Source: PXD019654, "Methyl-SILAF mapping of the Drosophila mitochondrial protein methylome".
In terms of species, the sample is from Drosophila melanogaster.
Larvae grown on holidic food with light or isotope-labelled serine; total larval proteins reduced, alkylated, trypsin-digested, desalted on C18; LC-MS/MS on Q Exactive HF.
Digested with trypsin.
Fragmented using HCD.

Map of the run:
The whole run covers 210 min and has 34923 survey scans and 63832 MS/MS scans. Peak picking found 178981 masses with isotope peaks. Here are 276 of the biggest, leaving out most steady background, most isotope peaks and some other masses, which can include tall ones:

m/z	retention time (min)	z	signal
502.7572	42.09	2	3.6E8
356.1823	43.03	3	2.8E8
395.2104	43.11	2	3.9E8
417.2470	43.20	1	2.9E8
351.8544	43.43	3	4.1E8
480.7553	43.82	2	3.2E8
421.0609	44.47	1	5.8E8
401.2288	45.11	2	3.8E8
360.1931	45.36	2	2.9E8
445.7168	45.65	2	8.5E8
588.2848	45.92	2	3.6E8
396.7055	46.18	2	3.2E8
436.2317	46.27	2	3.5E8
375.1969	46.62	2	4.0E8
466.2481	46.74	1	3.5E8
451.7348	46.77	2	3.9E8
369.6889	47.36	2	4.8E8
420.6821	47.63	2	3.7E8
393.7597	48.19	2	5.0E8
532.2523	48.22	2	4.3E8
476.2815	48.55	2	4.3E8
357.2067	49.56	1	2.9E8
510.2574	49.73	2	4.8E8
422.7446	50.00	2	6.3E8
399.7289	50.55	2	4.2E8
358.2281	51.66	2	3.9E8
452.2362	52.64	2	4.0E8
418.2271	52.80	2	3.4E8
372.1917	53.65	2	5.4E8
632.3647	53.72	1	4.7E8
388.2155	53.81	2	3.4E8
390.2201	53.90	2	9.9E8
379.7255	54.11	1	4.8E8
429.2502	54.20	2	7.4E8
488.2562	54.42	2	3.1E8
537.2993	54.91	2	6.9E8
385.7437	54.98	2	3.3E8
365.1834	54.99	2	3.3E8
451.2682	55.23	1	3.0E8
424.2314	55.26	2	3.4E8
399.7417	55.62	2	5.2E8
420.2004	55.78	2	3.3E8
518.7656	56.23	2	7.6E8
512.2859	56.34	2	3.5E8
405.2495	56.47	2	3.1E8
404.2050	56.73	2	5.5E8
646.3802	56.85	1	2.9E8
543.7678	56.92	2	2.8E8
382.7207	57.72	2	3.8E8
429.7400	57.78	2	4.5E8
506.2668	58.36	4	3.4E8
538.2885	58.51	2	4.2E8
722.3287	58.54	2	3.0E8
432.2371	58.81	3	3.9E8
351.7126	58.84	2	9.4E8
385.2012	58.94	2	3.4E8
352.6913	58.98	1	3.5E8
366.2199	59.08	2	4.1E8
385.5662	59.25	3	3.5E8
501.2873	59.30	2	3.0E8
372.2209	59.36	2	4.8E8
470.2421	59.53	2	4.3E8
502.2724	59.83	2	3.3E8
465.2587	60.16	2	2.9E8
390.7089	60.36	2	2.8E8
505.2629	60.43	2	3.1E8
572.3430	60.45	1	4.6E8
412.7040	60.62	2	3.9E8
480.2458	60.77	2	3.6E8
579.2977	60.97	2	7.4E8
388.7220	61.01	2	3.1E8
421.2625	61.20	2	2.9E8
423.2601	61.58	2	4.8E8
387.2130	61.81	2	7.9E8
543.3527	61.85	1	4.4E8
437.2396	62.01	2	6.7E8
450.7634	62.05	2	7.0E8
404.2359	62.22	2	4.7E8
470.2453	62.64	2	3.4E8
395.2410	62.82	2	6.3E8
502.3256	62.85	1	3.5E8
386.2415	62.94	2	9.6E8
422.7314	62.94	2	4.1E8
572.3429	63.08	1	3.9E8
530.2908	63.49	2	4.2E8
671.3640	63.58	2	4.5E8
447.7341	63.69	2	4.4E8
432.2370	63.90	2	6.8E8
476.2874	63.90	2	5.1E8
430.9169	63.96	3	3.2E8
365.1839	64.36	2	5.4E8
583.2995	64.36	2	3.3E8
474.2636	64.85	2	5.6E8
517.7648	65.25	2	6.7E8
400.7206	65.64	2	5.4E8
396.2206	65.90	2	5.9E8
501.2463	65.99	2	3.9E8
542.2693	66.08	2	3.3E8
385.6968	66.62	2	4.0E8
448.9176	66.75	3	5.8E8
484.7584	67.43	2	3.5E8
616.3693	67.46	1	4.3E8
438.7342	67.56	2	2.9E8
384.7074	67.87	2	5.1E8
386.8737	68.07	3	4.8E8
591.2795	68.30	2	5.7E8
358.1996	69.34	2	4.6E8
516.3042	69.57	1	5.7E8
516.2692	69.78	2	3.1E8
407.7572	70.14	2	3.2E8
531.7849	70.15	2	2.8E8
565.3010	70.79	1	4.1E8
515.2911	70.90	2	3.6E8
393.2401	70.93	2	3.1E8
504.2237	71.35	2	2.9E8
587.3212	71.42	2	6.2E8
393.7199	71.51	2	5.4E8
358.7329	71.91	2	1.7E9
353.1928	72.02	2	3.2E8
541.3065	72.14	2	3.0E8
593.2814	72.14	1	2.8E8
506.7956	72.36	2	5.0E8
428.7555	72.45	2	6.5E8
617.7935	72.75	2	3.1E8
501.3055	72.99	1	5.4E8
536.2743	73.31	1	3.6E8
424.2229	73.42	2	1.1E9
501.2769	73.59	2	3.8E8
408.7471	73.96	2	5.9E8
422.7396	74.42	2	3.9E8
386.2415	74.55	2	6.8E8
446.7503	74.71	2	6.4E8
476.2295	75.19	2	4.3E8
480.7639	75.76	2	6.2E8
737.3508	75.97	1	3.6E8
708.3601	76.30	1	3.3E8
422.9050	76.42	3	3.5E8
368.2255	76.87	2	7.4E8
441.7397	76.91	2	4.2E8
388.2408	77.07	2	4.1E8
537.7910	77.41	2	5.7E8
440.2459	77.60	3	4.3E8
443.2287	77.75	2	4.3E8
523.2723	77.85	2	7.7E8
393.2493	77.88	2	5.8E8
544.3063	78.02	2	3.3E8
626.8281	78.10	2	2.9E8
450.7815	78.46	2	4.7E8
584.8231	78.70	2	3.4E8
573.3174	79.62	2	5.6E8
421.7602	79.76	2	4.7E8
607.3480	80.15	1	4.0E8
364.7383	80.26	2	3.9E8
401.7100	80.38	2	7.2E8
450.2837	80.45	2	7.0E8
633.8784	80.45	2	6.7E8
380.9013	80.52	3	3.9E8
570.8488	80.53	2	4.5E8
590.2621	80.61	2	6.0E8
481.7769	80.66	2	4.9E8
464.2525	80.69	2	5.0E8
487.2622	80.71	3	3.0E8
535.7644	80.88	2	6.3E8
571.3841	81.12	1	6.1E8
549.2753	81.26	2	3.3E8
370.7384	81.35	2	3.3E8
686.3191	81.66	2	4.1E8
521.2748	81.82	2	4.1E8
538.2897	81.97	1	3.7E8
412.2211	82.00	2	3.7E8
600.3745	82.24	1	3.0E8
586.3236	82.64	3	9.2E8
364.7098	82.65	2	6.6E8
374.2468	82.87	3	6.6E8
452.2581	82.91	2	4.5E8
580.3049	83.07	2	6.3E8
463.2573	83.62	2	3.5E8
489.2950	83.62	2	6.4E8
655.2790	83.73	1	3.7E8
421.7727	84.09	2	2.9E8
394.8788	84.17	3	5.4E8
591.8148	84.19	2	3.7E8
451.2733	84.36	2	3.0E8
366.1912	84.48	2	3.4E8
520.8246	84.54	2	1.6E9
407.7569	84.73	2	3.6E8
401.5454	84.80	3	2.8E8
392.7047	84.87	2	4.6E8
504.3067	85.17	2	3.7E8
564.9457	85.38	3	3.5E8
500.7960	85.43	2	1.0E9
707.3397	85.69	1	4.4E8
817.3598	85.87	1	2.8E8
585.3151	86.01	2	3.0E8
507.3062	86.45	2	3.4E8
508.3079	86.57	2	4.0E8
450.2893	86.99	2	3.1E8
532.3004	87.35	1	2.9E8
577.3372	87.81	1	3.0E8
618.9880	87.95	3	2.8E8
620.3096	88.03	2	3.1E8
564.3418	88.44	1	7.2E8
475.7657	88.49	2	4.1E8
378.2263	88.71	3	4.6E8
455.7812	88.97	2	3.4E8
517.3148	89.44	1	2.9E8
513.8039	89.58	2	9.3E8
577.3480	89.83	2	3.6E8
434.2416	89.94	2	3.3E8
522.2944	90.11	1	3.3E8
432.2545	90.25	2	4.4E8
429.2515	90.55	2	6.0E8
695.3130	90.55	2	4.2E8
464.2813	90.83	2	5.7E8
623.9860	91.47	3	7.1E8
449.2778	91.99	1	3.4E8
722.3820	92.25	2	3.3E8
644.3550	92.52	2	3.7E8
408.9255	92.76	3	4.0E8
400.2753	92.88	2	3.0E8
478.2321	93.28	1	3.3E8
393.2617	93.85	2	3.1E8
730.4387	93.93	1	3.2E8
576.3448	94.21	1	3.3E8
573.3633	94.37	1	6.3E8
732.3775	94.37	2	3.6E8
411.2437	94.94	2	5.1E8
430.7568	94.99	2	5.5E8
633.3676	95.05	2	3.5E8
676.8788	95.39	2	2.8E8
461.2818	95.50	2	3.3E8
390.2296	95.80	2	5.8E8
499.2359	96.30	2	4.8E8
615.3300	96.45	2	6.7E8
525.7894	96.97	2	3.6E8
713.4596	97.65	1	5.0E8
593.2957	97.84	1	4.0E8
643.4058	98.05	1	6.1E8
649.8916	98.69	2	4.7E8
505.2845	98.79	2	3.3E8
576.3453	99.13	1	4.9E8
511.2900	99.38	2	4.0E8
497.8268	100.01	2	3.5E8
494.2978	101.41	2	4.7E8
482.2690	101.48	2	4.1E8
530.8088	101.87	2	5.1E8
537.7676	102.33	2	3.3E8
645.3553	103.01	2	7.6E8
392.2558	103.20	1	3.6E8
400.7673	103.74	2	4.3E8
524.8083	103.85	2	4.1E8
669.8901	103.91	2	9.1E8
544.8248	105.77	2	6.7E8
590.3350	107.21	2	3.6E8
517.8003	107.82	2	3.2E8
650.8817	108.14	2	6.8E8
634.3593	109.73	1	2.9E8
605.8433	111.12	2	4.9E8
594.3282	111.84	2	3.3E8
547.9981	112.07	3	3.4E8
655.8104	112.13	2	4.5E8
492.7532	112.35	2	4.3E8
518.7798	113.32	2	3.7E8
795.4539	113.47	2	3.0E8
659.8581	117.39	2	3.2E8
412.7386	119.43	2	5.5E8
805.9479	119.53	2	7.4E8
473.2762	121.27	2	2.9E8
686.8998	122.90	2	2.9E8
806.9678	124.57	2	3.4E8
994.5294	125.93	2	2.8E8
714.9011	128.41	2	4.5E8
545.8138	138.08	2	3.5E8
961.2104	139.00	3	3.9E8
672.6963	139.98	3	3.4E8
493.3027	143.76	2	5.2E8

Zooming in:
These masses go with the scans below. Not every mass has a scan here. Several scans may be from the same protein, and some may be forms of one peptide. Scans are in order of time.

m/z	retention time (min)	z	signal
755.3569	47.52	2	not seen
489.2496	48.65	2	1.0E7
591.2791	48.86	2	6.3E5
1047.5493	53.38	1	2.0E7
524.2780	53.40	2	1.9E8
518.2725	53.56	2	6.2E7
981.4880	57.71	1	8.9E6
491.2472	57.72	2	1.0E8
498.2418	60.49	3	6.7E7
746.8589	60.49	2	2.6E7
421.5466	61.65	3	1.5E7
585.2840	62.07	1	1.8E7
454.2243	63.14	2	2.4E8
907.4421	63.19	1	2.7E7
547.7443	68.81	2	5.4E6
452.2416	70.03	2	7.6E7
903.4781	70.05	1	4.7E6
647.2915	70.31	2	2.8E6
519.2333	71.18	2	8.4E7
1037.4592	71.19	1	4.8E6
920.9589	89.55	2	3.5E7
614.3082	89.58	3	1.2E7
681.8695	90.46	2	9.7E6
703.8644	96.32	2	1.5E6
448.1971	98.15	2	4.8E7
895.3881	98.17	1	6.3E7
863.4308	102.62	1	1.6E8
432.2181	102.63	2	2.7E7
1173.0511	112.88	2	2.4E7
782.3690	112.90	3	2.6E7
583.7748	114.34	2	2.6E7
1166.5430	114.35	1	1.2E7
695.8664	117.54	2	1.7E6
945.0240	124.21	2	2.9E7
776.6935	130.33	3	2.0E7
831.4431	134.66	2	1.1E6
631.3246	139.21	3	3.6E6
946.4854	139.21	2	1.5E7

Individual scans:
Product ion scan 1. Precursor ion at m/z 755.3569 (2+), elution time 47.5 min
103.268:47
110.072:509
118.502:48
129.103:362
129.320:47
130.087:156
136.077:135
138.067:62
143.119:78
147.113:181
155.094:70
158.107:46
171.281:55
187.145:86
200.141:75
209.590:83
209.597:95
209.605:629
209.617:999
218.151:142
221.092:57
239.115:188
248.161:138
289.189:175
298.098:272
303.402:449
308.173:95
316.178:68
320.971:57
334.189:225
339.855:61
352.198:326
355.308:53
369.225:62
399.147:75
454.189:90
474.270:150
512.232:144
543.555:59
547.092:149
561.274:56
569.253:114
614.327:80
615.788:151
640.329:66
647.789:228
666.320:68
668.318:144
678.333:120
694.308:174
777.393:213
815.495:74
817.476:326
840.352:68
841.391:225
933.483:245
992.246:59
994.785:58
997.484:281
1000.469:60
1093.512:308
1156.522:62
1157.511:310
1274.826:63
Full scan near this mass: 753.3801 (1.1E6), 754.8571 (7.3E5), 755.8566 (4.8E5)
Proposed peptide: ITHC[+57.0215]GVYGM[+15.9949]GQAAK at M+1
Conf.: very high, 99%
Protein: 3-hydroxyisobutyrate dehydrogenase, mitochondrial (Hibadh, Q9V8M5)
Fragment matches: imm(H) (110.072); y1-H2O (129.103); y1-NH3 (130.087); imm(Y) (136.077); y1 (147.113); a2 (187.145); y2-H2O (200.141); y2 (218.151); y3 (289.189); b3-H2O (334.189); b3 (352.198); internal THC[+57.0215] (399.147); internal HC[+57.0215]GV (454.189); y5 (474.270); b4 (512.232); b5 (569.253); y7-CH4SO (614.327); y12-CH4SO++ (615.788); a6 (640.329); y12++ (647.789); b6 (668.318); y7 (678.333); y8-CH4SO (777.393); y8 (841.391); y10-CH4SO (933.483); y10 (997.484); y11-CH4SO (1093.512); b11-CH4SO (1156.522); y11 (1157.511)

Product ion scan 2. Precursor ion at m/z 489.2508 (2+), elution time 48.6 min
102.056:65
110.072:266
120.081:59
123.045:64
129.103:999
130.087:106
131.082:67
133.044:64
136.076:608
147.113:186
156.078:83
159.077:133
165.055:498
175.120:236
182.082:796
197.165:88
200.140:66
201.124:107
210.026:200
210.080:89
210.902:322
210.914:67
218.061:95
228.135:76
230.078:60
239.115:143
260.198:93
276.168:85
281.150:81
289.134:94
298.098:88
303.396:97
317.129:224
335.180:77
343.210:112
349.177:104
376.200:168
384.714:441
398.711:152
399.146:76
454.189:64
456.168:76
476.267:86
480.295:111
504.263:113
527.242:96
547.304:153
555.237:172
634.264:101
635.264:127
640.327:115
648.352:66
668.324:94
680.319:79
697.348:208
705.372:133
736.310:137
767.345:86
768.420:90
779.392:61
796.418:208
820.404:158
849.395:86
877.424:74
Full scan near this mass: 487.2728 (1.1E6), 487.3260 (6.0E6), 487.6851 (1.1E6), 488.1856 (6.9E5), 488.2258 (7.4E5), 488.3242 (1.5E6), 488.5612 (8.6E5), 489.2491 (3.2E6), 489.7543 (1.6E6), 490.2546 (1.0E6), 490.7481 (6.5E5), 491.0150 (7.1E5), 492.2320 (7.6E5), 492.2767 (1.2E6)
Proposed peptide: KITHC[+57.0215]GVY
Conf.: very high, 99%
Protein: 3-hydroxyisobutyrate dehydrogenase, mitochondrial (Hibadh, Q9V8M5)
Fragment matches: imm(H) (110.072); imm(C(cam)) (133.044); imm(Y) (136.076); y1 (182.082); y2 (281.150); internal C[+57.0215]GV (317.129); b6++ (349.177); b7++ (398.711); internal THC[+57.0215] (399.146); internal HC[+57.0215]GV (454.189); internal THC[+57.0215]G (456.168); b4 (480.295); y5 (635.264); b5 (640.327); b6-NH3 (680.319); b6 (697.348); y6 (736.310); a7 (768.420); b7-NH3 (779.392); b7 (796.418); y7 (849.395)

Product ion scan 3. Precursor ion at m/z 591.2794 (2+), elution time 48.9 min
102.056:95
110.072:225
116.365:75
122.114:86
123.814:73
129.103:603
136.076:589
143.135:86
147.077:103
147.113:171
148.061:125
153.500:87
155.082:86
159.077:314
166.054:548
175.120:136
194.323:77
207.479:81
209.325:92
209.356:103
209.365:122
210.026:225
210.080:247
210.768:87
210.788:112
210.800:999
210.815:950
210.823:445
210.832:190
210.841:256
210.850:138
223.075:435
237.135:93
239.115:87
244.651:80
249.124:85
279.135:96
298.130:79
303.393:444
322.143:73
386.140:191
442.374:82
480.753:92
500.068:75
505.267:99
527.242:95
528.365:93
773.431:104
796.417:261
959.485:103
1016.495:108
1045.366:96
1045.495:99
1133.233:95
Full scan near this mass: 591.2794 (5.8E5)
Proposed peptide: KITHC[+57.0215]GVYGM[+15.9949]
Conf.: low, 45%
Protein: 3-hydroxyisobutyrate dehydrogenase, mitochondrial (Hibadh, Q9V8M5), if the peptide is right
Fragment matches: y1-CH4SO (102.056); imm(H) (110.072); imm(Y) (136.076); y2-CH4SO (159.077); y1 (166.054); y2 (223.075); y3-CH4SO (322.143); y3 (386.140); b7 (796.417); b8 (959.485); b9 (1016.495)

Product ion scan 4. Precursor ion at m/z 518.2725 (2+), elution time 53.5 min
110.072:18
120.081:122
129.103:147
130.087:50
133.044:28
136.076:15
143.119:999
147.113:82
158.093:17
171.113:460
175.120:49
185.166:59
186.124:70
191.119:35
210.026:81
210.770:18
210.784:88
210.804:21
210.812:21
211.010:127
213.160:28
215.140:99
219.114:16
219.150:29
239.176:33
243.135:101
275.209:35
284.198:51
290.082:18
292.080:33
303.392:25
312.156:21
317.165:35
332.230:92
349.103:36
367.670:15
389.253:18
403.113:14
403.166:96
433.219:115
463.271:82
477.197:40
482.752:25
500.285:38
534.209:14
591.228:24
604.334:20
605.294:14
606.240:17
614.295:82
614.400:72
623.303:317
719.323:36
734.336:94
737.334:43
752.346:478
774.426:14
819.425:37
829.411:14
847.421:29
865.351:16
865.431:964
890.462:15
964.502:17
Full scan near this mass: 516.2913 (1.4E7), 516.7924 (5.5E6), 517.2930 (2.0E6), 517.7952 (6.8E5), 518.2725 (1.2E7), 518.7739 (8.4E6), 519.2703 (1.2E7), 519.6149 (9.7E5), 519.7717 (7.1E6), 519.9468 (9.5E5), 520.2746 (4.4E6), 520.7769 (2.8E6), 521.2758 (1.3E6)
Proposed peptide: AVLEC[+57.0215]MGKK
Conf.: very high, 99%
Protein: 3-hydroxyisobutyrate dehydrogenase, mitochondrial (Hibadh, Q9V8M5)
Fragment matches: y1-H2O (129.103); y1-NH3 (130.087); imm(C(cam)) (133.044); a2 (143.119); y1 (147.113); b2 (171.113); internal VL-CO (185.166); internal GK (186.124); internal VL (213.160); internal LE-CO (215.140); internal LE (243.135); y2 (275.209); b3 (284.198); internal EC[+57.0215] (290.082); internal C[+57.0215]M (292.080); y5++ (312.156); internal MGK (317.165); y3 (332.230); internal C[+57.0215]MG (349.103); y6-H2O++ (367.670); internal LEC[+57.0215] (403.166); y7++ (433.219); y4 (463.271); internal C[+57.0215]MGK (477.197); y8++ (482.752); internal LEC[+57.0215]M (534.209); y5 (623.303); y6-H2O (734.336); y6 (752.346); y7-H2O (847.421); y7 (865.431); y8 (964.502)

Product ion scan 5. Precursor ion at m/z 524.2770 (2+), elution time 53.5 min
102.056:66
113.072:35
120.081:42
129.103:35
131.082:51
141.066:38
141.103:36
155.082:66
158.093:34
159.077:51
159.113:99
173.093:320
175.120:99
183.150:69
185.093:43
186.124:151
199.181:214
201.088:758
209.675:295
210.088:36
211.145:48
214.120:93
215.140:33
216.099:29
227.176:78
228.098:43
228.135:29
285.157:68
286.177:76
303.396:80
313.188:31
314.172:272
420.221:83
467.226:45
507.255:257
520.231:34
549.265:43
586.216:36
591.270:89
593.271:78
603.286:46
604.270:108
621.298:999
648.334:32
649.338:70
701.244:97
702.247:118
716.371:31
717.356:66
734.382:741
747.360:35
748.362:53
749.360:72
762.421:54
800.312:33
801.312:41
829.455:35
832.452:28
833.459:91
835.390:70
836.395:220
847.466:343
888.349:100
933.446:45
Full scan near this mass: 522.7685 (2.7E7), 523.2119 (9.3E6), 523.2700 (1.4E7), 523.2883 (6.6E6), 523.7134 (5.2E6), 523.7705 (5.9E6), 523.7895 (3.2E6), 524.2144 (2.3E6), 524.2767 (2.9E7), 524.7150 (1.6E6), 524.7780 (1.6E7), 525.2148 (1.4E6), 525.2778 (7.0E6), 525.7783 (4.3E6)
Proposed peptide: AEIINSSTGR
Conf.: very high, 99%
Protein: 3-hydroxyisobutyrate dehydrogenase, mitochondrial (Hibadh, Q9V8M5)
Fragment matches: imm(E) (102.056); internal TG-CO (131.082); internal TG-H2O (141.066); y1-NH3 (158.093); internal TG (159.077); a2 (173.093); y1 (175.120); internal II-CO (199.181); b2 (201.088); internal II (227.176); internal IN (228.135); a3 (286.177); b3 (314.172); y4 (420.221); y5 (507.255); y6-H2O (603.286); y6-NH3 (604.270); y6 (621.298); y7-H2O (716.371); y7-NH3 (717.356); y7 (734.382); y8-H2O (829.455); y8 (847.466)

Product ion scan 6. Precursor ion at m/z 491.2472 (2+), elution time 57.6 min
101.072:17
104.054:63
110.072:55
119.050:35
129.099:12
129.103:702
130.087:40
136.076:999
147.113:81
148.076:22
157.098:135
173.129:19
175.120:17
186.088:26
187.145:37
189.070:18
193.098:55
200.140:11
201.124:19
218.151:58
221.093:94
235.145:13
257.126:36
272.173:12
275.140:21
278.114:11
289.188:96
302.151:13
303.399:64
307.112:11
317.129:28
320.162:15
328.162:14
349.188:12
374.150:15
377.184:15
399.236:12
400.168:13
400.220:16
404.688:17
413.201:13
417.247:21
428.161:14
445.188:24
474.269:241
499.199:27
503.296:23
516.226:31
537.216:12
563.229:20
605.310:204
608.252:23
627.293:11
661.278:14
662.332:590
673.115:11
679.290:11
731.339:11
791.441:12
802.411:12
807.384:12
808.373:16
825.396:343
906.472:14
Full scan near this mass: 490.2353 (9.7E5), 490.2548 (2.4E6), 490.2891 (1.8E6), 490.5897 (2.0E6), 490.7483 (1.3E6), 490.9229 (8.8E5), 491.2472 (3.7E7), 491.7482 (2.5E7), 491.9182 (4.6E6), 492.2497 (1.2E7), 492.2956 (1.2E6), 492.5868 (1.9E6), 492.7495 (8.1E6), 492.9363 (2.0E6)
Proposed peptide: GVYGMGQAAK
Conf.: very high, 99%
Protein: 3-hydroxyisobutyrate dehydrogenase, mitochondrial (Hibadh, Q9V8M5)
Fragment matches: imm(Q) (101.072); imm(M) (104.054); a2 (129.103); y1-NH3 (130.087); imm(Y) (136.076); y1 (147.113); b2 (157.098); internal GQ (186.088); internal GM (189.070); internal YG-CO (193.098); y2-H2O (200.140); y2-NH3 (201.124); y2 (218.151); internal YG (221.093); internal GQA (257.126); y3 (289.188); b3-H2O (302.151); internal MGQ (317.129); b3 (320.162); internal GQAA (328.162); a4 (349.188); internal GMGQ (374.150); b4 (377.184); y4-H2O (399.236); y4-NH3 (400.220); y8-NH3++ (404.688); y8++ (413.201); y4 (417.247); y5 (474.269); y6 (605.310); y7 (662.332); y8-NH3 (808.373); y8 (825.396)

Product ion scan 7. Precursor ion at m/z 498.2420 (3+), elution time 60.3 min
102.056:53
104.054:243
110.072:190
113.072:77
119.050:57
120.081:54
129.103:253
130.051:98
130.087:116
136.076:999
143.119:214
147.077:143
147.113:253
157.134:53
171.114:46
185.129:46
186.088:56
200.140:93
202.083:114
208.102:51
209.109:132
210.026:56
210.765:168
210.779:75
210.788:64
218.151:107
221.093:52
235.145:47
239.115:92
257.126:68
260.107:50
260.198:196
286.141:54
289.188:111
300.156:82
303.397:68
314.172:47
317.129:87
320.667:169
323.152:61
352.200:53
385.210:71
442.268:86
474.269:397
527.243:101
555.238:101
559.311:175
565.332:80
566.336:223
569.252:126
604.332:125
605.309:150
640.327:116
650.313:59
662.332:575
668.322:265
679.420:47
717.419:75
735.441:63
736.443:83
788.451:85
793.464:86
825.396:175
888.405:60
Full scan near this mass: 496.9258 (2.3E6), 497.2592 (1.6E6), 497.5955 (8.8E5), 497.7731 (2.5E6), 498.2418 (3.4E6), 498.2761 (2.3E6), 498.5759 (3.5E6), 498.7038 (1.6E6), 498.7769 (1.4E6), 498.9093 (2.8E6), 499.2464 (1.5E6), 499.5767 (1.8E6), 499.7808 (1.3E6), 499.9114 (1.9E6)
Against scan 6, this peptide measures about 511.22 Da heavier. Recurring here: that scan's y1, y2, y3, y5, y6, y7 and y8. Shifted by that mass: that scan's b2 to 668.322 (b6 here), b4 to 888.405 (b8 here).
Proposed peptide: ITHC[+57.0215]GVYGMGQAAK
Conf.: very high, 99%
Protein: 3-hydroxyisobutyrate dehydrogenase, mitochondrial (Hibadh, Q9V8M5)
Fragment matches: imm(M) (104.054); imm(H) (110.072); y1-H2O (129.103); y1-NH3 (130.087); imm(Y) (136.076); y1 (147.113); internal GQ (186.088); y2-H2O (200.140); y2 (218.151); internal YG (221.093); internal TH (239.115); internal GQA (257.126); y3 (289.188); internal C[+57.0215]GV (317.129); b3 (352.200); y5 (474.269); b5 (569.252); y6 (605.309); a6 (640.327); b6-H2O (650.313); y7 (662.332); b6 (668.322); y8 (825.396); b8 (888.405)

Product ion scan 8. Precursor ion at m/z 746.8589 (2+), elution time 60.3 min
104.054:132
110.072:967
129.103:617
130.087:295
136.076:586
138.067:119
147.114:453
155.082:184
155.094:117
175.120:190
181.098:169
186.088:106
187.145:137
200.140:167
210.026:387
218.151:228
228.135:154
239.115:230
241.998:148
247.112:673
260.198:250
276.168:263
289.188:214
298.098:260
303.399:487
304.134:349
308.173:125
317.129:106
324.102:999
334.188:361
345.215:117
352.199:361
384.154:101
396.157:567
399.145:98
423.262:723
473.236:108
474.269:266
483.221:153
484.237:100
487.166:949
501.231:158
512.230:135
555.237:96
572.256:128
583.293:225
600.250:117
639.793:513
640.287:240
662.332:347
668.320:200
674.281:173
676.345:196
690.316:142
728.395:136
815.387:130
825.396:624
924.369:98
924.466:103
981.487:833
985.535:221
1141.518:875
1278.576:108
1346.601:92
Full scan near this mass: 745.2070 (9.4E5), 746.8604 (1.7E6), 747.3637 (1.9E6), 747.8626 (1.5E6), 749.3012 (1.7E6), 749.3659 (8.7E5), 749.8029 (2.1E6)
Same neutral mass as scan 7, at another charge and at about the same time. Recurring here: scan 7's b3, b6, y1, y2, y3, y5, y7 and y8.
Proposed peptide: ITHC[+57.0215]GVYGMGQAAK
Conf.: very high, 99%
Protein: 3-hydroxyisobutyrate dehydrogenase, mitochondrial (Hibadh, Q9V8M5)
Fragment matches: imm(M) (104.054); imm(H) (110.072); y1-H2O (129.103); y1-NH3 (130.087); imm(Y) (136.076); y1 (147.114); internal GQ (186.088); a2 (187.145); y2-H2O (200.140); y2 (218.151); internal TH (239.115); y3 (289.188); internal HC[+57.0215] (298.098); internal C[+57.0215]GV (317.129); b3-H2O (334.188); b3 (352.199); internal THC[+57.0215] (399.145); y5 (474.269); a4 (484.237); b4 (512.230); y12++ (639.793); y7 (662.332); b6 (668.320); y13++ (690.316); y8 (825.396); y9 (924.466); y10 (981.487); y11 (1141.518); y12 (1278.576); b13 (1346.601)

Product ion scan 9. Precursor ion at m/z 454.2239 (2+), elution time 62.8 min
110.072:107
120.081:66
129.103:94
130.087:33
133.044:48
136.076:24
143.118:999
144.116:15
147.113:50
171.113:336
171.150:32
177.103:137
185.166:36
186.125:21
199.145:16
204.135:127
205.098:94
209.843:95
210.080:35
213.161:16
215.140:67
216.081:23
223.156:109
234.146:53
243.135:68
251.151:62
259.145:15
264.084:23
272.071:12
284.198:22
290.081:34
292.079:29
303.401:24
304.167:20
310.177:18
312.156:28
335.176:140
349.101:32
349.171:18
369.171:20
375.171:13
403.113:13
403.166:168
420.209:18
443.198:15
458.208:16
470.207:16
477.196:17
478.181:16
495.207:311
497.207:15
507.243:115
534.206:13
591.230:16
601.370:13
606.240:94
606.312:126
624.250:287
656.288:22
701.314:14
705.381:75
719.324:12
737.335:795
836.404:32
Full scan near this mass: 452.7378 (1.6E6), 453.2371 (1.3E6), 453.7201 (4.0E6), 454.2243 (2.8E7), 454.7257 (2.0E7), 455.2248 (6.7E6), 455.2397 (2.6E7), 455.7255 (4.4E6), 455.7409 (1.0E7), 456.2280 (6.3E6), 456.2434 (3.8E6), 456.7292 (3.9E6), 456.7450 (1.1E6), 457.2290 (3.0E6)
Against scan 4, this peptide measures about 128.10 Da lighter. The peaks in common include scan 4's b2, b3 and y1. Moved by the same mass: scan 4's y3 to 204.135 (y2 here), y4 to 335.176 (y3 here), y5 to 495.207 (y4 here), y6 to 624.250 (y5 here), y7 to 737.335 (y6 here).
Proposed peptide: AVLEC[+57.0215]MGK
Conf.: very high, 99%
Protein: 3-hydroxyisobutyrate dehydrogenase, mitochondrial (Hibadh, Q9V8M5)
Fragment matches: y1-H2O (129.103); y1-NH3 (130.087); imm(C(cam)) (133.044); a2 (143.118); y1 (147.113); b2 (171.113); internal VL-CO (185.166); y2-H2O (186.125); y2 (204.135); internal VL (213.161); internal LE-CO (215.140); internal LE (243.135); internal C[+57.0215]M-CO (264.084); internal EC[+57.0215]-H2O (272.071); b3 (284.198); internal EC[+57.0215] (290.081); internal C[+57.0215]M (292.079); y3 (335.176); internal C[+57.0215]MG (349.101); y6++ (369.171); internal LEC[+57.0215] (403.166); y4-H2O (477.196); y4-NH3 (478.181); y4 (495.207); internal LEC[+57.0215]M (534.206); y5-H2O (606.240); y5 (624.250); y6-H2O (719.324); y6 (737.335); y7 (836.404)

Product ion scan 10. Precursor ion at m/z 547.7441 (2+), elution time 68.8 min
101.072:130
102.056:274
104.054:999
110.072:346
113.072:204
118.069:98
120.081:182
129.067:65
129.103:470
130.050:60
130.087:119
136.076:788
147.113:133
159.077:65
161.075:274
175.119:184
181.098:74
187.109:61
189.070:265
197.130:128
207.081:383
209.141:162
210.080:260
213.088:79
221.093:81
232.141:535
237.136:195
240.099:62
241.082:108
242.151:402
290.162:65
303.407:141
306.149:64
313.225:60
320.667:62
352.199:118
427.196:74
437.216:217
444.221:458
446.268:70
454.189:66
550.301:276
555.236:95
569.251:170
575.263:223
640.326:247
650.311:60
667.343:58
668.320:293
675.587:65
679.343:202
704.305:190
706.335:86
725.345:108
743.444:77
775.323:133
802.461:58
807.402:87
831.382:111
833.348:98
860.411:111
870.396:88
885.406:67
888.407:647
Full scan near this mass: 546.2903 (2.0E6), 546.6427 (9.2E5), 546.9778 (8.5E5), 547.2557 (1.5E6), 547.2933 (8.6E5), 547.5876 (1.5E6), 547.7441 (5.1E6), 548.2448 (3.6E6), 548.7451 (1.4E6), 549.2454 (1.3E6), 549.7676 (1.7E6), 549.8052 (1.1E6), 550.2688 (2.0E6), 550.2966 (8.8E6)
Relative to scan 7, this peptide measures about 398.23 Da lighter. Recurring here: scan 7's b3, b5, b6 and b8. Shifted by that mass: that scan's y6 to 207.081 (y2 here).
Proposed peptide: ITHC[+57.0215]GVYGMG
Conf.: very high, 99%
Protein: 3-hydroxyisobutyrate dehydrogenase, mitochondrial (Hibadh, Q9V8M5)
Fragment matches: imm(M) (104.054); imm(H) (110.072); imm(Y) (136.076); y2-H2O (189.070); b2-H2O (197.130); y2 (207.081); b3 (352.199); internal HC[+57.0215]GV (454.189); b5 (569.251); a6 (640.326); b6-H2O (650.311); b6 (668.320); b7 (831.382); a8 (860.411); b8-H2O (870.396); b8 (888.407)

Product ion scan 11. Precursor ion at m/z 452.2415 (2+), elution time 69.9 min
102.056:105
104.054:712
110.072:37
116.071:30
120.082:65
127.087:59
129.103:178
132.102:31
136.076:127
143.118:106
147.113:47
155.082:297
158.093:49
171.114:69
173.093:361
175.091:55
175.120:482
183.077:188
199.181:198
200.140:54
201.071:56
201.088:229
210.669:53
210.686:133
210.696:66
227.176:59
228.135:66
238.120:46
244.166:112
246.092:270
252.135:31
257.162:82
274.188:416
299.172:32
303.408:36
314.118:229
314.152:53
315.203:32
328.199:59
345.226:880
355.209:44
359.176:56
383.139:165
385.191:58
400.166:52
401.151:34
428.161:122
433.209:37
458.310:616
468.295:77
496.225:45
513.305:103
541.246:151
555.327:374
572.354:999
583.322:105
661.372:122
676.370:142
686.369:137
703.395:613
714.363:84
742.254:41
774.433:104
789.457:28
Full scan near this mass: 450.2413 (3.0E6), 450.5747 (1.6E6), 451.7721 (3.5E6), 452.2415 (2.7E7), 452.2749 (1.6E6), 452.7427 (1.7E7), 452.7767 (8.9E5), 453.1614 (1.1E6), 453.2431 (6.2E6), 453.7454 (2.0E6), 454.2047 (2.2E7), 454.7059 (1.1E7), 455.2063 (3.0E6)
Proposed peptide: EAMNLAVR
Conf.: very high, 99%
Protein: 3-hydroxyisobutyrate dehydrogenase, mitochondrial (Hibadh, Q9V8M5)
Fragment matches: a1 (102.056); imm(M) (104.054); internal AV-CO (143.118); y1-NH3 (158.093); internal AV (171.114); a2 (173.093); y1 (175.120); b2-H2O (183.077); internal NL-CO (200.140); b2 (201.088); internal NL (228.135); internal MN (246.092); y2-NH3 (257.162); y2 (274.188); internal NLA (299.172); b3-H2O (314.118); y3-NH3 (328.199); y3 (345.226); internal MNL (359.176); b4-H2O (428.161); y4 (458.310); b5-H2O (541.246); y5-NH3 (555.327); y5 (572.354); y6-NH3 (686.369); y6 (703.395); y7 (774.433)

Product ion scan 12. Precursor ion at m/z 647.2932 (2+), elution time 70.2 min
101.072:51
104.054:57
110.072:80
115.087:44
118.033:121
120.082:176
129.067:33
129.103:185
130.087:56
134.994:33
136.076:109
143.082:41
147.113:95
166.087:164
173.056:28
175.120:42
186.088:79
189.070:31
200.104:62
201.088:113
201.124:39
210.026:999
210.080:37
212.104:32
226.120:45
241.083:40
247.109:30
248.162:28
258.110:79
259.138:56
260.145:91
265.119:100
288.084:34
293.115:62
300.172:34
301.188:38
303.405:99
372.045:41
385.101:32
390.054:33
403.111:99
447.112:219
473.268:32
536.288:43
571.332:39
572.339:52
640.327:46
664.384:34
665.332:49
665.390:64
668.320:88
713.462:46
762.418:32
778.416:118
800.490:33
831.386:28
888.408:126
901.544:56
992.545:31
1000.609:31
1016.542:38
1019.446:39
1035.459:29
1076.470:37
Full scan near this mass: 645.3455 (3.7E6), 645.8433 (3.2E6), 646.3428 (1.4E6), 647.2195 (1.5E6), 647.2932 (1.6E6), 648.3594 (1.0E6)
Against scan 10, this peptide measures about 199.10 Da heavier. The peaks in common include scan 10's b6, b7 and b8.
Proposed peptide: ITHC[+57.0215]GVYGMGQA
Conf.: moderate, 80%
Protein: 3-hydroxyisobutyrate dehydrogenase, mitochondrial (Hibadh, Q9V8M5), if the peptide is right
Fragment matches: imm(Q) (101.072); imm(M) (104.054); imm(H) (110.072); imm(Y) (136.076); y2-H2O (200.104); y2-NH3 (201.088); y3-NH3 (258.110); a6 (640.327); b6 (668.320); b7 (831.386); b8 (888.408); b9 (1019.446); b10 (1076.470)

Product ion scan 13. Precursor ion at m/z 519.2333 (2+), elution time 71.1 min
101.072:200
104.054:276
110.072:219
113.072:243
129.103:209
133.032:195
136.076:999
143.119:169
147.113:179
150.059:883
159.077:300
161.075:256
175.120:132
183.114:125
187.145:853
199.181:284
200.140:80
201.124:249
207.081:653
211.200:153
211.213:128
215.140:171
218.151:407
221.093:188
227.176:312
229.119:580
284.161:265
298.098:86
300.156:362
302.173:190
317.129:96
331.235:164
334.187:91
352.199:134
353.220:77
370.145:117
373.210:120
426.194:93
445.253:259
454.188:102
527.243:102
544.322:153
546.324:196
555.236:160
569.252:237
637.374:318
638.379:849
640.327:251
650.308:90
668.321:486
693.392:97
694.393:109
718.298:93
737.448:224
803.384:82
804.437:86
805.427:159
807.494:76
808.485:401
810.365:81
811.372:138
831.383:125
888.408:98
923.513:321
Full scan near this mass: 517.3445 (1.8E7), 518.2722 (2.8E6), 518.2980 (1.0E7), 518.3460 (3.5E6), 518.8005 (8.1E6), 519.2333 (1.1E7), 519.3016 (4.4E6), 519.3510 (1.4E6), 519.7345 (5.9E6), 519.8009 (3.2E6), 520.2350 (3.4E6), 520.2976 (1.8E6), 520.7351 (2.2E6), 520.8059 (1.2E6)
Compared with scan 10, this peptide measures about 57.02 Da lighter. The peaks in common include scan 10's b3, b5, b6, b7 and b8. Shifted by that mass: scan 10's y2 to 150.059 (y1 here).
Proposed peptide: ITHC[+57.0215]GVYGM
Conf.: very high, 99%
Protein: 3-hydroxyisobutyrate dehydrogenase, mitochondrial (Hibadh, Q9V8M5)
Fragment matches: imm(M) (104.054); imm(H) (110.072); imm(Y) (136.076); y1 (150.059); a2 (187.145); y2 (207.081); b2 (215.140); internal C[+57.0215]GV (317.129); b3-H2O (334.187); b3 (352.199); y3 (370.145); internal HC[+57.0215]GV (454.188); b5 (569.252); a6 (640.327); b6-H2O (650.308); b6 (668.321); b7 (831.383); b8 (888.408)

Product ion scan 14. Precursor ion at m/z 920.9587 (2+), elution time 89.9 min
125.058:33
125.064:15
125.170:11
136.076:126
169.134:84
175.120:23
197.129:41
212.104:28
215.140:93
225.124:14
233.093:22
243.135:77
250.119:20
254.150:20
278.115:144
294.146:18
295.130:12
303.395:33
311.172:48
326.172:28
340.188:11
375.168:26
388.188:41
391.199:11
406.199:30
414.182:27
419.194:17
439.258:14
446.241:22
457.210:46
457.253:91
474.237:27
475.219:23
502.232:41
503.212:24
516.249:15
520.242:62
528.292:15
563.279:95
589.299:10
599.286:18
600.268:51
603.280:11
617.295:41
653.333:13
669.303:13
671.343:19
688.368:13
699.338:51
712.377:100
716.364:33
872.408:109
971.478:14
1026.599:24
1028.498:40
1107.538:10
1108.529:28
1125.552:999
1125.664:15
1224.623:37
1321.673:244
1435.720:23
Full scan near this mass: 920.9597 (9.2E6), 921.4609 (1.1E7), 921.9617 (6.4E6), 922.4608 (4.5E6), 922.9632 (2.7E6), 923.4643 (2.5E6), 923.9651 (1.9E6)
Proposed peptide: EIYNPVPGVC[+57.0215]PSAPANR
Conf.: very high, 99%
Protein: 3-hydroxyisobutyrate dehydrogenase, mitochondrial (Hibadh, Q9V8M5)
Fragment matches: imm(Y) (136.076); internal PV-CO (169.134); y1 (175.120); internal PV (197.129); internal NP (212.104); a2 (215.140); b2-H2O (225.124); b2 (243.135); internal YN-CO (250.119); internal VPG (254.150); internal YN (278.115); internal NPV (311.172); internal YNP (375.168); b3-H2O (388.188); internal IYN (391.199); b3 (406.199); internal PGVC[+57.0215] (414.182); y4 (457.253); internal YNPV (474.237); b4-H2O (502.232); b4-NH3 (503.212); b4 (520.242); y5 (528.292); y11++ (563.279); a5 (589.299); b5-H2O (599.286); b5-NH3 (600.268); b5 (617.295); a6 (688.368); b6-NH3 (699.338); y7 (712.377); b6 (716.364); y8 (872.408); y9 (971.478); y10 (1028.498); y11-H2O (1107.538); y11-NH3 (1108.529); y11 (1125.552); y12 (1224.623); y13 (1321.673); y14 (1435.720)

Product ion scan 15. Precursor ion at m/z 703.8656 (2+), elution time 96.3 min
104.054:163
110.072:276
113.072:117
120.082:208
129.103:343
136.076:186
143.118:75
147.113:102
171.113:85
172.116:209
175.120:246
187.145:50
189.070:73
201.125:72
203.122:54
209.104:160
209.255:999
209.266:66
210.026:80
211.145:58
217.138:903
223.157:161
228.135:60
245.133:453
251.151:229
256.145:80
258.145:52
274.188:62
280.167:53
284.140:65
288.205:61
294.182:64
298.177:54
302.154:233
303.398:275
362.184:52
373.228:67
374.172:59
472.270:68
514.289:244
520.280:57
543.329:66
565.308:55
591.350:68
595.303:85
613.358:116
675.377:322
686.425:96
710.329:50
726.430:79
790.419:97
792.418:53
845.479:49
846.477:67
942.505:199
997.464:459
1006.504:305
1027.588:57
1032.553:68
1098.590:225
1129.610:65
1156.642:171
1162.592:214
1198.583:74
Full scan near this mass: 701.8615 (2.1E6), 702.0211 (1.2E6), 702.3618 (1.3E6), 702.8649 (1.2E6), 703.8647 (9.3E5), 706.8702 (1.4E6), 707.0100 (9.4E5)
Proposed peptide: MIGVSEAM[+15.9949]NLAVR
Conf.: very high, 99%
Protein: 3-hydroxyisobutyrate dehydrogenase, mitochondrial (Hibadh, Q9V8M5)
Fragment matches: imm(M) (104.054); y1 (175.120); a2 (217.138); b2 (245.133); y2 (274.188); b3-H2O (284.140); b3 (302.154); y7-CH4SO (726.430); y7 (790.419); y9-CH4SO (942.505); y9 (1006.504); y11-CH4SO (1098.590); y11 (1162.592)

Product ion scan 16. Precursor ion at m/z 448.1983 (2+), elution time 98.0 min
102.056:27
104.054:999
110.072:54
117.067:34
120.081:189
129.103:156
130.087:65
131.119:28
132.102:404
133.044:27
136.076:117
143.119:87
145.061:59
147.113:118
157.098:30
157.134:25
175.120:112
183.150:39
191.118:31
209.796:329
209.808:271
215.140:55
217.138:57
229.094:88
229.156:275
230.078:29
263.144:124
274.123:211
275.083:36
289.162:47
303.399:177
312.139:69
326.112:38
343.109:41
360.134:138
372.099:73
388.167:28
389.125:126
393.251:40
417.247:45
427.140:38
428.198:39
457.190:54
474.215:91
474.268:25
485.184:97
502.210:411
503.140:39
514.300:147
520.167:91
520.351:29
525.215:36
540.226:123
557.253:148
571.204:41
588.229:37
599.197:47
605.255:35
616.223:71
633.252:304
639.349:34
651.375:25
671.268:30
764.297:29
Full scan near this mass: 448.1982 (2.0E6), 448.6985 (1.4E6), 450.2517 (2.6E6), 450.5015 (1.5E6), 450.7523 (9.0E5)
Proposed peptide: LC[+57.0215]NNMML
Conf.: high, 95%
Protein: 3-hydroxyisobutyrate dehydrogenase, mitochondrial (Hibadh, Q9V8M5)
Fragment matches: imm(M) (104.054); y1 (132.102); imm(C(cam)) (133.044); y2 (263.144); b2 (274.123); internal NNM (360.134); b3 (388.167); internal C[+57.0215]NN (389.125); a4 (474.215); b4-NH3 (485.184); b4 (502.210); internal C[+57.0215]NNM (520.167); a5 (605.255); b5-NH3 (616.223); b5 (633.252); b6 (764.297)

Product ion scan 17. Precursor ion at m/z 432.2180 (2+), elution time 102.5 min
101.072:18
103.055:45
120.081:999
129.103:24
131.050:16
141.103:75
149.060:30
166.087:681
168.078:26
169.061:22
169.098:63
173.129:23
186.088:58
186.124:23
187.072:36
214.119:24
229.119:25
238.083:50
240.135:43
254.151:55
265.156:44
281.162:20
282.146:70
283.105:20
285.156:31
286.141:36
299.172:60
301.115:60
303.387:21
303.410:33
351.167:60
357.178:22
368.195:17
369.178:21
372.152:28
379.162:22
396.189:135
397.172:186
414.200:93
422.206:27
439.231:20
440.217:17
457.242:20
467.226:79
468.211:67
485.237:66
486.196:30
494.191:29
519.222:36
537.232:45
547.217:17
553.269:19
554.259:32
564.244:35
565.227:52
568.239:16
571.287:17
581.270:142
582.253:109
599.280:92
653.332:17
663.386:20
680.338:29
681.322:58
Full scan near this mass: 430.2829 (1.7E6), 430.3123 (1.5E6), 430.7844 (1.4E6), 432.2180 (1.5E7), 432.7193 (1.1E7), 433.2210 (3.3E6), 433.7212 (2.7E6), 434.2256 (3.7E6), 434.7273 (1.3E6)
Proposed peptide: QGLDANVF
Conf.: very high, 99%
Protein: 3-hydroxyisobutyrate dehydrogenase, mitochondrial (Hibadh, Q9V8M5)
Fragment matches: a1 (101.072); imm(F) (120.081); y1 (166.087); b2-H2O (168.078); b2-NH3 (169.061); b2 (186.088); internal NV-CO (186.124); internal DA (187.072); internal NV (214.119); internal LD (229.119); y2 (265.156); b3-H2O (281.162); b3-NH3 (282.146); internal ANV (285.156); internal GLD (286.141); b3 (299.172); internal DAN (301.115); internal GLDA (357.178); b4-H2O (396.189); b4-NH3 (397.172); b4 (414.200); a5 (457.242); b5-H2O (467.226); b5-NH3 (468.211); b5 (485.237); a6 (571.287); b6-H2O (581.270); b6-NH3 (582.253); b6 (599.280); b7-H2O (680.338); b7-NH3 (681.322)

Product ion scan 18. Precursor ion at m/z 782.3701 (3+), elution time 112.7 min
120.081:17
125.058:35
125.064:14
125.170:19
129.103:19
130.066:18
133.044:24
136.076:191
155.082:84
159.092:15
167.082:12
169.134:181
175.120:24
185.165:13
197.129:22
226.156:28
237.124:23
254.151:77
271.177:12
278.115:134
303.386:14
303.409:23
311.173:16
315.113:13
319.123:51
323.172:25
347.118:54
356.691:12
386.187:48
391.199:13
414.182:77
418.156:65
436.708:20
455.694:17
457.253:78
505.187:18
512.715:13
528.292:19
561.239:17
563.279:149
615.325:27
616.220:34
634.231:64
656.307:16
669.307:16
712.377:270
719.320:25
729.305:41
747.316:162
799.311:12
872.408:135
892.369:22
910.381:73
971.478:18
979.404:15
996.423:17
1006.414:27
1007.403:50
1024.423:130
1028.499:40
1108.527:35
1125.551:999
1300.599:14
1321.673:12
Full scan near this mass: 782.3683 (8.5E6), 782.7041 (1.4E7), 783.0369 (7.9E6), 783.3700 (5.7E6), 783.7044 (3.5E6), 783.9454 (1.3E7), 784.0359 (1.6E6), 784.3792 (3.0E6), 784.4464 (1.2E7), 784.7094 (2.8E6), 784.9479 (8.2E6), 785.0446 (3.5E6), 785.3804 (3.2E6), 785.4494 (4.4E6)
Relative to scan 14, the neutral mass is about 504.19 Da heavier. Recurring here: that scan's y5, y7, y8, y9, y10, y11, y11++ and y13. Shifted by that mass: that scan's b2 to 747.316 (b6 here), b3 to 910.381 (b7 here), b4 to 1024.423 (b8 here).
Proposed peptide: C[+57.0215]WASEIYNPVPGVC[+57.0215]PSAPANR
Conf.: very high, 99%
Protein: 3-hydroxyisobutyrate dehydrogenase, mitochondrial (Hibadh, Q9V8M5)
Fragment matches: a1 (133.044); imm(Y) (136.076); internal PG (155.082); imm(W) (159.092); internal PV-CO (169.134); y1 (175.120); internal PV (197.129); internal VPG (254.151); internal YN (278.115); internal NPV (311.173); a2 (319.123); b2 (347.118); y7++ (356.691); internal IYN (391.199); internal PGVC[+57.0215] (414.182); b3 (418.156); y8++ (436.708); y4 (457.253); b4 (505.187); y5 (528.292); y11++ (563.279); y6 (615.325); b5-H2O (616.220); b5 (634.231); y7 (712.377); a6 (719.320); b6-H2O (729.305); b6 (747.316); y8 (872.408); b7-H2O (892.369); b7 (910.381); y9 (971.478); a8 (996.423); b8-H2O (1006.414); b8-NH3 (1007.403); b8 (1024.423); y10 (1028.499); y11-NH3 (1108.527); y11 (1125.551); y13 (1321.673)

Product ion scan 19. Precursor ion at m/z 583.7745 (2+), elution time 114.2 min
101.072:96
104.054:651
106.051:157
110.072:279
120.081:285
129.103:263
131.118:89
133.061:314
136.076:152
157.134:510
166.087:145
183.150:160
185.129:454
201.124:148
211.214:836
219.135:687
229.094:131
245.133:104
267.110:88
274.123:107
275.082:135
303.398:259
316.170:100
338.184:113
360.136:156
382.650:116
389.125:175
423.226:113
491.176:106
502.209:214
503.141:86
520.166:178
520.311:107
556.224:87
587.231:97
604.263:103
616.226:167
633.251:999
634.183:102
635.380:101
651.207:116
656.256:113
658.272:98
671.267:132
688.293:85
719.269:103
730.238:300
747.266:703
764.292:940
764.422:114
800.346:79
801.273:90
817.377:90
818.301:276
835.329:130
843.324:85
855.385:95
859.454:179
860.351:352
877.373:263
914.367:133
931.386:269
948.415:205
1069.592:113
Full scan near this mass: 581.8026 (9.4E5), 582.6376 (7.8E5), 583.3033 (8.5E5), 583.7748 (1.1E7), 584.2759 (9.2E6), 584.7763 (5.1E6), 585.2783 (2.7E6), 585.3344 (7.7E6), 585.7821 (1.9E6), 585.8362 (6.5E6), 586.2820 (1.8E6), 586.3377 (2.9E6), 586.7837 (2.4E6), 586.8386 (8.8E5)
Compared with scan 16, the neutral mass is about 271.15 Da heavier. Recurring here: that scan's b2, b4, b5 and b6.
Proposed peptide: LC[+57.0215]NNMMLAIS
Conf.: very high, 99%
Protein: 3-hydroxyisobutyrate dehydrogenase, mitochondrial (Hibadh, Q9V8M5)
Fragment matches: imm(M) (104.054); y1 (106.051); internal LA-CO (157.134); internal LA (185.129); y2-H2O (201.124); y2 (219.135); internal NN (229.094); internal ML (245.133); b2 (274.123); internal C[+57.0215]N (275.082); internal MLA (316.170); internal NNM (360.136); internal C[+57.0215]NN (389.125); internal NNMM (491.176); b4 (502.209); internal C[+57.0215]NNM (520.166); b5-NH3 (616.226); b5 (633.251); b6-NH3 (747.266); b6 (764.292); b7-NH3 (860.351); b7 (877.373); b8-NH3 (931.386); b8 (948.415)

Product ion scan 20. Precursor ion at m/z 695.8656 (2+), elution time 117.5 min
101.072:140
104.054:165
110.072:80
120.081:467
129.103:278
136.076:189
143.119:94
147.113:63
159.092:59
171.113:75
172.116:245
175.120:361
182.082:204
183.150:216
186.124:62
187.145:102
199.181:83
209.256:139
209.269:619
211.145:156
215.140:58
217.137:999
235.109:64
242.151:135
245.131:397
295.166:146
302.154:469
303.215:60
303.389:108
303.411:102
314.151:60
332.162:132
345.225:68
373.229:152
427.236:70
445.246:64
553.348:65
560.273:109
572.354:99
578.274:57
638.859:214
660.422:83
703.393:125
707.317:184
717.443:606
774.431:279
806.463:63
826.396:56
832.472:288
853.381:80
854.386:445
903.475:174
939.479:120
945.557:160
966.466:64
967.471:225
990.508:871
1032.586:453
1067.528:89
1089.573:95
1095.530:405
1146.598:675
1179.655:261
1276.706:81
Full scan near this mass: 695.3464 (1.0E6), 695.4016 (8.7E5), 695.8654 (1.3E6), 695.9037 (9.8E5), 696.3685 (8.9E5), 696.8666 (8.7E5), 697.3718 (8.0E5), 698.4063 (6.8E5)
Compared with scan 15, this peptide measures about 16.00 Da lighter. The peaks in common include that scan's b2, b3 and y1. Moved by the same mass: that scan's y7 to 774.431, y9 to 990.508, y11 to 1146.598.
Proposed peptide: MIGVSEAMNLAVR
Conf.: very high, 99%
Protein: 3-hydroxyisobutyrate dehydrogenase, mitochondrial (Hibadh, Q9V8M5)
Fragment matches: imm(M) (104.054); y1 (175.120); a2 (217.137); b2 (245.131); b3 (302.154); y3 (345.225); y5 (572.354); y6 (703.393); y7 (774.431); y8 (903.475); y9 (990.508); y10 (1089.573); y11 (1146.598)

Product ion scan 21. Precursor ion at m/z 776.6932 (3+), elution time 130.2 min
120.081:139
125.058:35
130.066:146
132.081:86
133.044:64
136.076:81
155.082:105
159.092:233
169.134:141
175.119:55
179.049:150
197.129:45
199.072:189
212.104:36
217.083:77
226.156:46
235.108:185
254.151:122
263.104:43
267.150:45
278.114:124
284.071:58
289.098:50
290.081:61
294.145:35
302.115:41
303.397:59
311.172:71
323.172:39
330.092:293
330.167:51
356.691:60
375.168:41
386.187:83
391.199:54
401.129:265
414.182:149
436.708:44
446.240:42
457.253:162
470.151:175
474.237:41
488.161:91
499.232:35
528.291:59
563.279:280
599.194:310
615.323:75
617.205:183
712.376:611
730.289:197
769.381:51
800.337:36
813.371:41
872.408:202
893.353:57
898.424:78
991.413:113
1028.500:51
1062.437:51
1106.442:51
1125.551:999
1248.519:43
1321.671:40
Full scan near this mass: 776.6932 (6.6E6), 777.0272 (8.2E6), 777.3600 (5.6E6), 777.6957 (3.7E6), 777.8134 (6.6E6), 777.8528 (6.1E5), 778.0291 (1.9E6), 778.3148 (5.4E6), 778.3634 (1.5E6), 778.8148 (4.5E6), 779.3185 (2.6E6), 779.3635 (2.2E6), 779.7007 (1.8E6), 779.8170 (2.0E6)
Relative to scan 18, this peptide measures about 17.03 Da lighter. Recurring here: that scan's y7, y7++, y8, y8++, y10, y11, y11++ and y13. Shifted by that mass: that scan's b2 to 330.092, b3 to 401.129, b4 to 488.161, b5 to 617.205, b6 to 730.289.
Proposed peptide: C[+39.9949]WASEIYNPVPGVC[+57.0215]PSAPANR
Conf.: moderate, 75%
Protein: 3-hydroxyisobutyrate dehydrogenase, mitochondrial (Hibadh, Q9V8M5), if the peptide is right
Fragment matches: imm(C(cam)) (133.044); imm(Y) (136.076); internal PG (155.082); imm(W) (159.092); internal PV-CO (169.134); y1 (175.119); internal PV (197.129); internal SE-H2O (199.072); internal NP (212.104); internal SE (217.083); internal VPG (254.151); internal YN (278.114); internal NPV (311.172); b2 (330.092); internal SEI (330.167); y7++ (356.691); internal YNP (375.168); internal IYN (391.199); b3 (401.129); internal PGVC[+57.0215] (414.182); y8++ (436.708); y4 (457.253); b4-H2O (470.151); internal YNPV (474.237); b4 (488.161); y5 (528.291); y11++ (563.279); b5-H2O (599.194); y6 (615.323); b5 (617.205); y7 (712.376); b6 (730.289); y8 (872.408); b7 (893.353); y10 (1028.500); y11 (1125.551); y13 (1321.671)

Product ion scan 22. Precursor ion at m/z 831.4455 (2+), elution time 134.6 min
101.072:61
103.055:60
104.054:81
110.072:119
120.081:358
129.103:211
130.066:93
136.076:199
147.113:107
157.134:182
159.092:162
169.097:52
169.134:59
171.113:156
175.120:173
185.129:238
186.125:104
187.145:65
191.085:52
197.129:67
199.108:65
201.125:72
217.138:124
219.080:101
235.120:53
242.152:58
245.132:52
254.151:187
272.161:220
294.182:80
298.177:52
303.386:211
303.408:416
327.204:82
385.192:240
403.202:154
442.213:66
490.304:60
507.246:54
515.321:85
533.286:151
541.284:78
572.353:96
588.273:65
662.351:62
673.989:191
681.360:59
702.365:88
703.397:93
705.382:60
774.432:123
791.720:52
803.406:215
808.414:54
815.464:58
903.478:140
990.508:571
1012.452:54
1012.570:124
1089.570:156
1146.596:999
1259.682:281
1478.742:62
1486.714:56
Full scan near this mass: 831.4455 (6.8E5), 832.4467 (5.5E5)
Compared with scan 20, the neutral mass is about 271.16 Da heavier. The peaks in common include scan 20's y1, y5, y6, y7, y8, y9, y10 and y11.
Proposed peptide: AISMIGVSEAMNLAVR
Conf.: very high, 99%
Protein: 3-hydroxyisobutyrate dehydrogenase, mitochondrial (Hibadh, Q9V8M5)
Fragment matches: imm(M) (104.054); a2 (157.134); internal IG (171.113); y1 (175.120); b2 (185.129); internal SM-CO (191.085); internal IS (201.125); internal MI-CO (217.138); internal SM (219.080); internal MI (245.132); b3-H2O (254.151); b3 (272.161); b4-H2O (385.192); b4 (403.202); y5 (572.353); y6 (703.397); y7 (774.432); y8 (903.478); y9 (990.508); y10 (1089.570); y11 (1146.596); y12 (1259.682)

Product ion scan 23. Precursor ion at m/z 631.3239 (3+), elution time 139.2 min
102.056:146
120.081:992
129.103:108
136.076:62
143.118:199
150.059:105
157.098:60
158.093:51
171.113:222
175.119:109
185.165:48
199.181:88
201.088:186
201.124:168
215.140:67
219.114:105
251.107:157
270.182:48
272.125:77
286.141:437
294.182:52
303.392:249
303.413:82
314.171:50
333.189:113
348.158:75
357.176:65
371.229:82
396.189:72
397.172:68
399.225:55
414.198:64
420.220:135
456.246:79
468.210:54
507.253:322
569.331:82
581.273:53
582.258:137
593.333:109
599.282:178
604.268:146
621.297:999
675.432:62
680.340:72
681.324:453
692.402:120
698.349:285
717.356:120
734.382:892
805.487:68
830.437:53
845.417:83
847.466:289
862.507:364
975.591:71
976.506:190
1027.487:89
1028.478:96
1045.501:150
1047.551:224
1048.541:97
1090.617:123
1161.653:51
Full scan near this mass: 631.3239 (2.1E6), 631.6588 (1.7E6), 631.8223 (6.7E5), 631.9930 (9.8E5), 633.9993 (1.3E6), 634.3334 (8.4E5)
Relative to scan 5, this peptide measures about 844.41 Da heavier. The peaks in common include scan 5's y1, y4, y5, y6, y7 and y8. Shifted by that mass: scan 5's b2 to 1045.501 (b10 here).
Proposed peptide: QGLDANVFAEIINSSTGR
Conf.: very high, 99%
Protein: 3-hydroxyisobutyrate dehydrogenase, mitochondrial (Hibadh, Q9V8M5)
Fragment matches: imm(E) (102.056); imm(F) (120.081); internal GL-CO (143.118); a2 (158.093); internal GL (171.113); y1 (175.119); internal AE (201.088); internal FA (219.114); internal GLD (286.141); internal AEI (314.171); y3 (333.189); internal FAE (348.158); internal GLDA (357.176); b4-H2O (396.189); b4-NH3 (397.172); b4 (414.198); y4 (420.220); b5-NH3 (468.210); y5 (507.253); b6-H2O (581.273); b6-NH3 (582.258); b6 (599.282); y6-NH3 (604.268); y6 (621.297); b7-H2O (680.340); b7-NH3 (681.324); b7 (698.349); y7-NH3 (717.356); y7 (734.382); y8-NH3 (830.437); b8 (845.417); y8 (847.466); y9 (976.506); b10-H2O (1027.487); b10-NH3 (1028.478); b10 (1045.501); y10 (1047.551)

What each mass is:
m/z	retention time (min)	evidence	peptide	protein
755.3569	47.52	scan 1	ITHC[+57.0215]GVYGM[+15.9949]GQAAK at M+1	Hibadh
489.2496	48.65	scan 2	KITHC[+57.0215]GVY	Hibadh
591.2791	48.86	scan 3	KITHC[+57.0215]GVYGM[+15.9949] (only a guess)	Hibadh, if the peptide is right
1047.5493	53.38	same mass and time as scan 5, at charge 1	AEIINSSTGR	Hibadh
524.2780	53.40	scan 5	AEIINSSTGR	Hibadh
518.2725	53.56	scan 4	AVLEC[+57.0215]MGKK	Hibadh
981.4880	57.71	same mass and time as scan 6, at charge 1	GVYGMGQAAK	Hibadh
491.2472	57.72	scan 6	GVYGMGQAAK	Hibadh
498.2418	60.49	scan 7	ITHC[+57.0215]GVYGMGQAAK	Hibadh
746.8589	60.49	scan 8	ITHC[+57.0215]GVYGMGQAAK	Hibadh
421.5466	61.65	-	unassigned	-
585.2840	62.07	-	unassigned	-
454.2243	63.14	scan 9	AVLEC[+57.0215]MGK	Hibadh
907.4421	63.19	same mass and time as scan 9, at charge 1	AVLEC[+57.0215]MGK	Hibadh
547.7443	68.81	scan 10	ITHC[+57.0215]GVYGMG	Hibadh
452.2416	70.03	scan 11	EAMNLAVR	Hibadh
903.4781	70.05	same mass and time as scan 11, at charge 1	EAMNLAVR	Hibadh
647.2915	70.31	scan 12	ITHC[+57.0215]GVYGMGQA (uncertain)	Hibadh, if the peptide is right
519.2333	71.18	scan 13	ITHC[+57.0215]GVYGM	Hibadh
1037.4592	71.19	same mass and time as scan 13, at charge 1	ITHC[+57.0215]GVYGM	Hibadh
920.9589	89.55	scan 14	EIYNPVPGVC[+57.0215]PSAPANR	Hibadh
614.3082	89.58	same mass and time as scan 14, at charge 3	EIYNPVPGVC[+57.0215]PSAPANR	Hibadh
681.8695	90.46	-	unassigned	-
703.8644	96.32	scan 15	MIGVSEAM[+15.9949]NLAVR	Hibadh
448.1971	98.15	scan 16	LC[+57.0215]NNMML	Hibadh
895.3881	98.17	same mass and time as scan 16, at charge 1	LC[+57.0215]NNMML	Hibadh
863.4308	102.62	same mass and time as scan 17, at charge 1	QGLDANVF	Hibadh
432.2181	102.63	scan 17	QGLDANVF	Hibadh
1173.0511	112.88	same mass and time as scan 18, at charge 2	C[+57.0215]WASEIYNPVPGVC[+57.0215]PSAPANR	Hibadh
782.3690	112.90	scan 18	C[+57.0215]WASEIYNPVPGVC[+57.0215]PSAPANR	Hibadh
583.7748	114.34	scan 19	LC[+57.0215]NNMMLAIS	Hibadh
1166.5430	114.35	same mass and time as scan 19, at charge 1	LC[+57.0215]NNMMLAIS	Hibadh
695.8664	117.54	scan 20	MIGVSEAMNLAVR	Hibadh
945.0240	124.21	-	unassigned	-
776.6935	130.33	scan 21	C[+39.9949]WASEIYNPVPGVC[+57.0215]PSAPANR (uncertain)	Hibadh, if the peptide is right
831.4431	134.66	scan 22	AISMIGVSEAMNLAVR	Hibadh
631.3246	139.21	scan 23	QGLDANVFAEIINSSTGR	Hibadh
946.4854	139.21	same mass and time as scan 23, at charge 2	QGLDANVFAEIINSSTGR	Hibadh

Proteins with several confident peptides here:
- Scans 1, 2, 4, 5, 6, 7, 8, 9, 10, 11, 13, 14, 15, 16, 17, 18, 19, 20, 22 and 23: 17 peptides of 3-hydroxyisobutyrate dehydrogenase, mitochondrial (Hibadh, Q9V8M5). These scans cover residues 174-258 of its 324 residues. Scans 3, 12 and 21 may belong here too.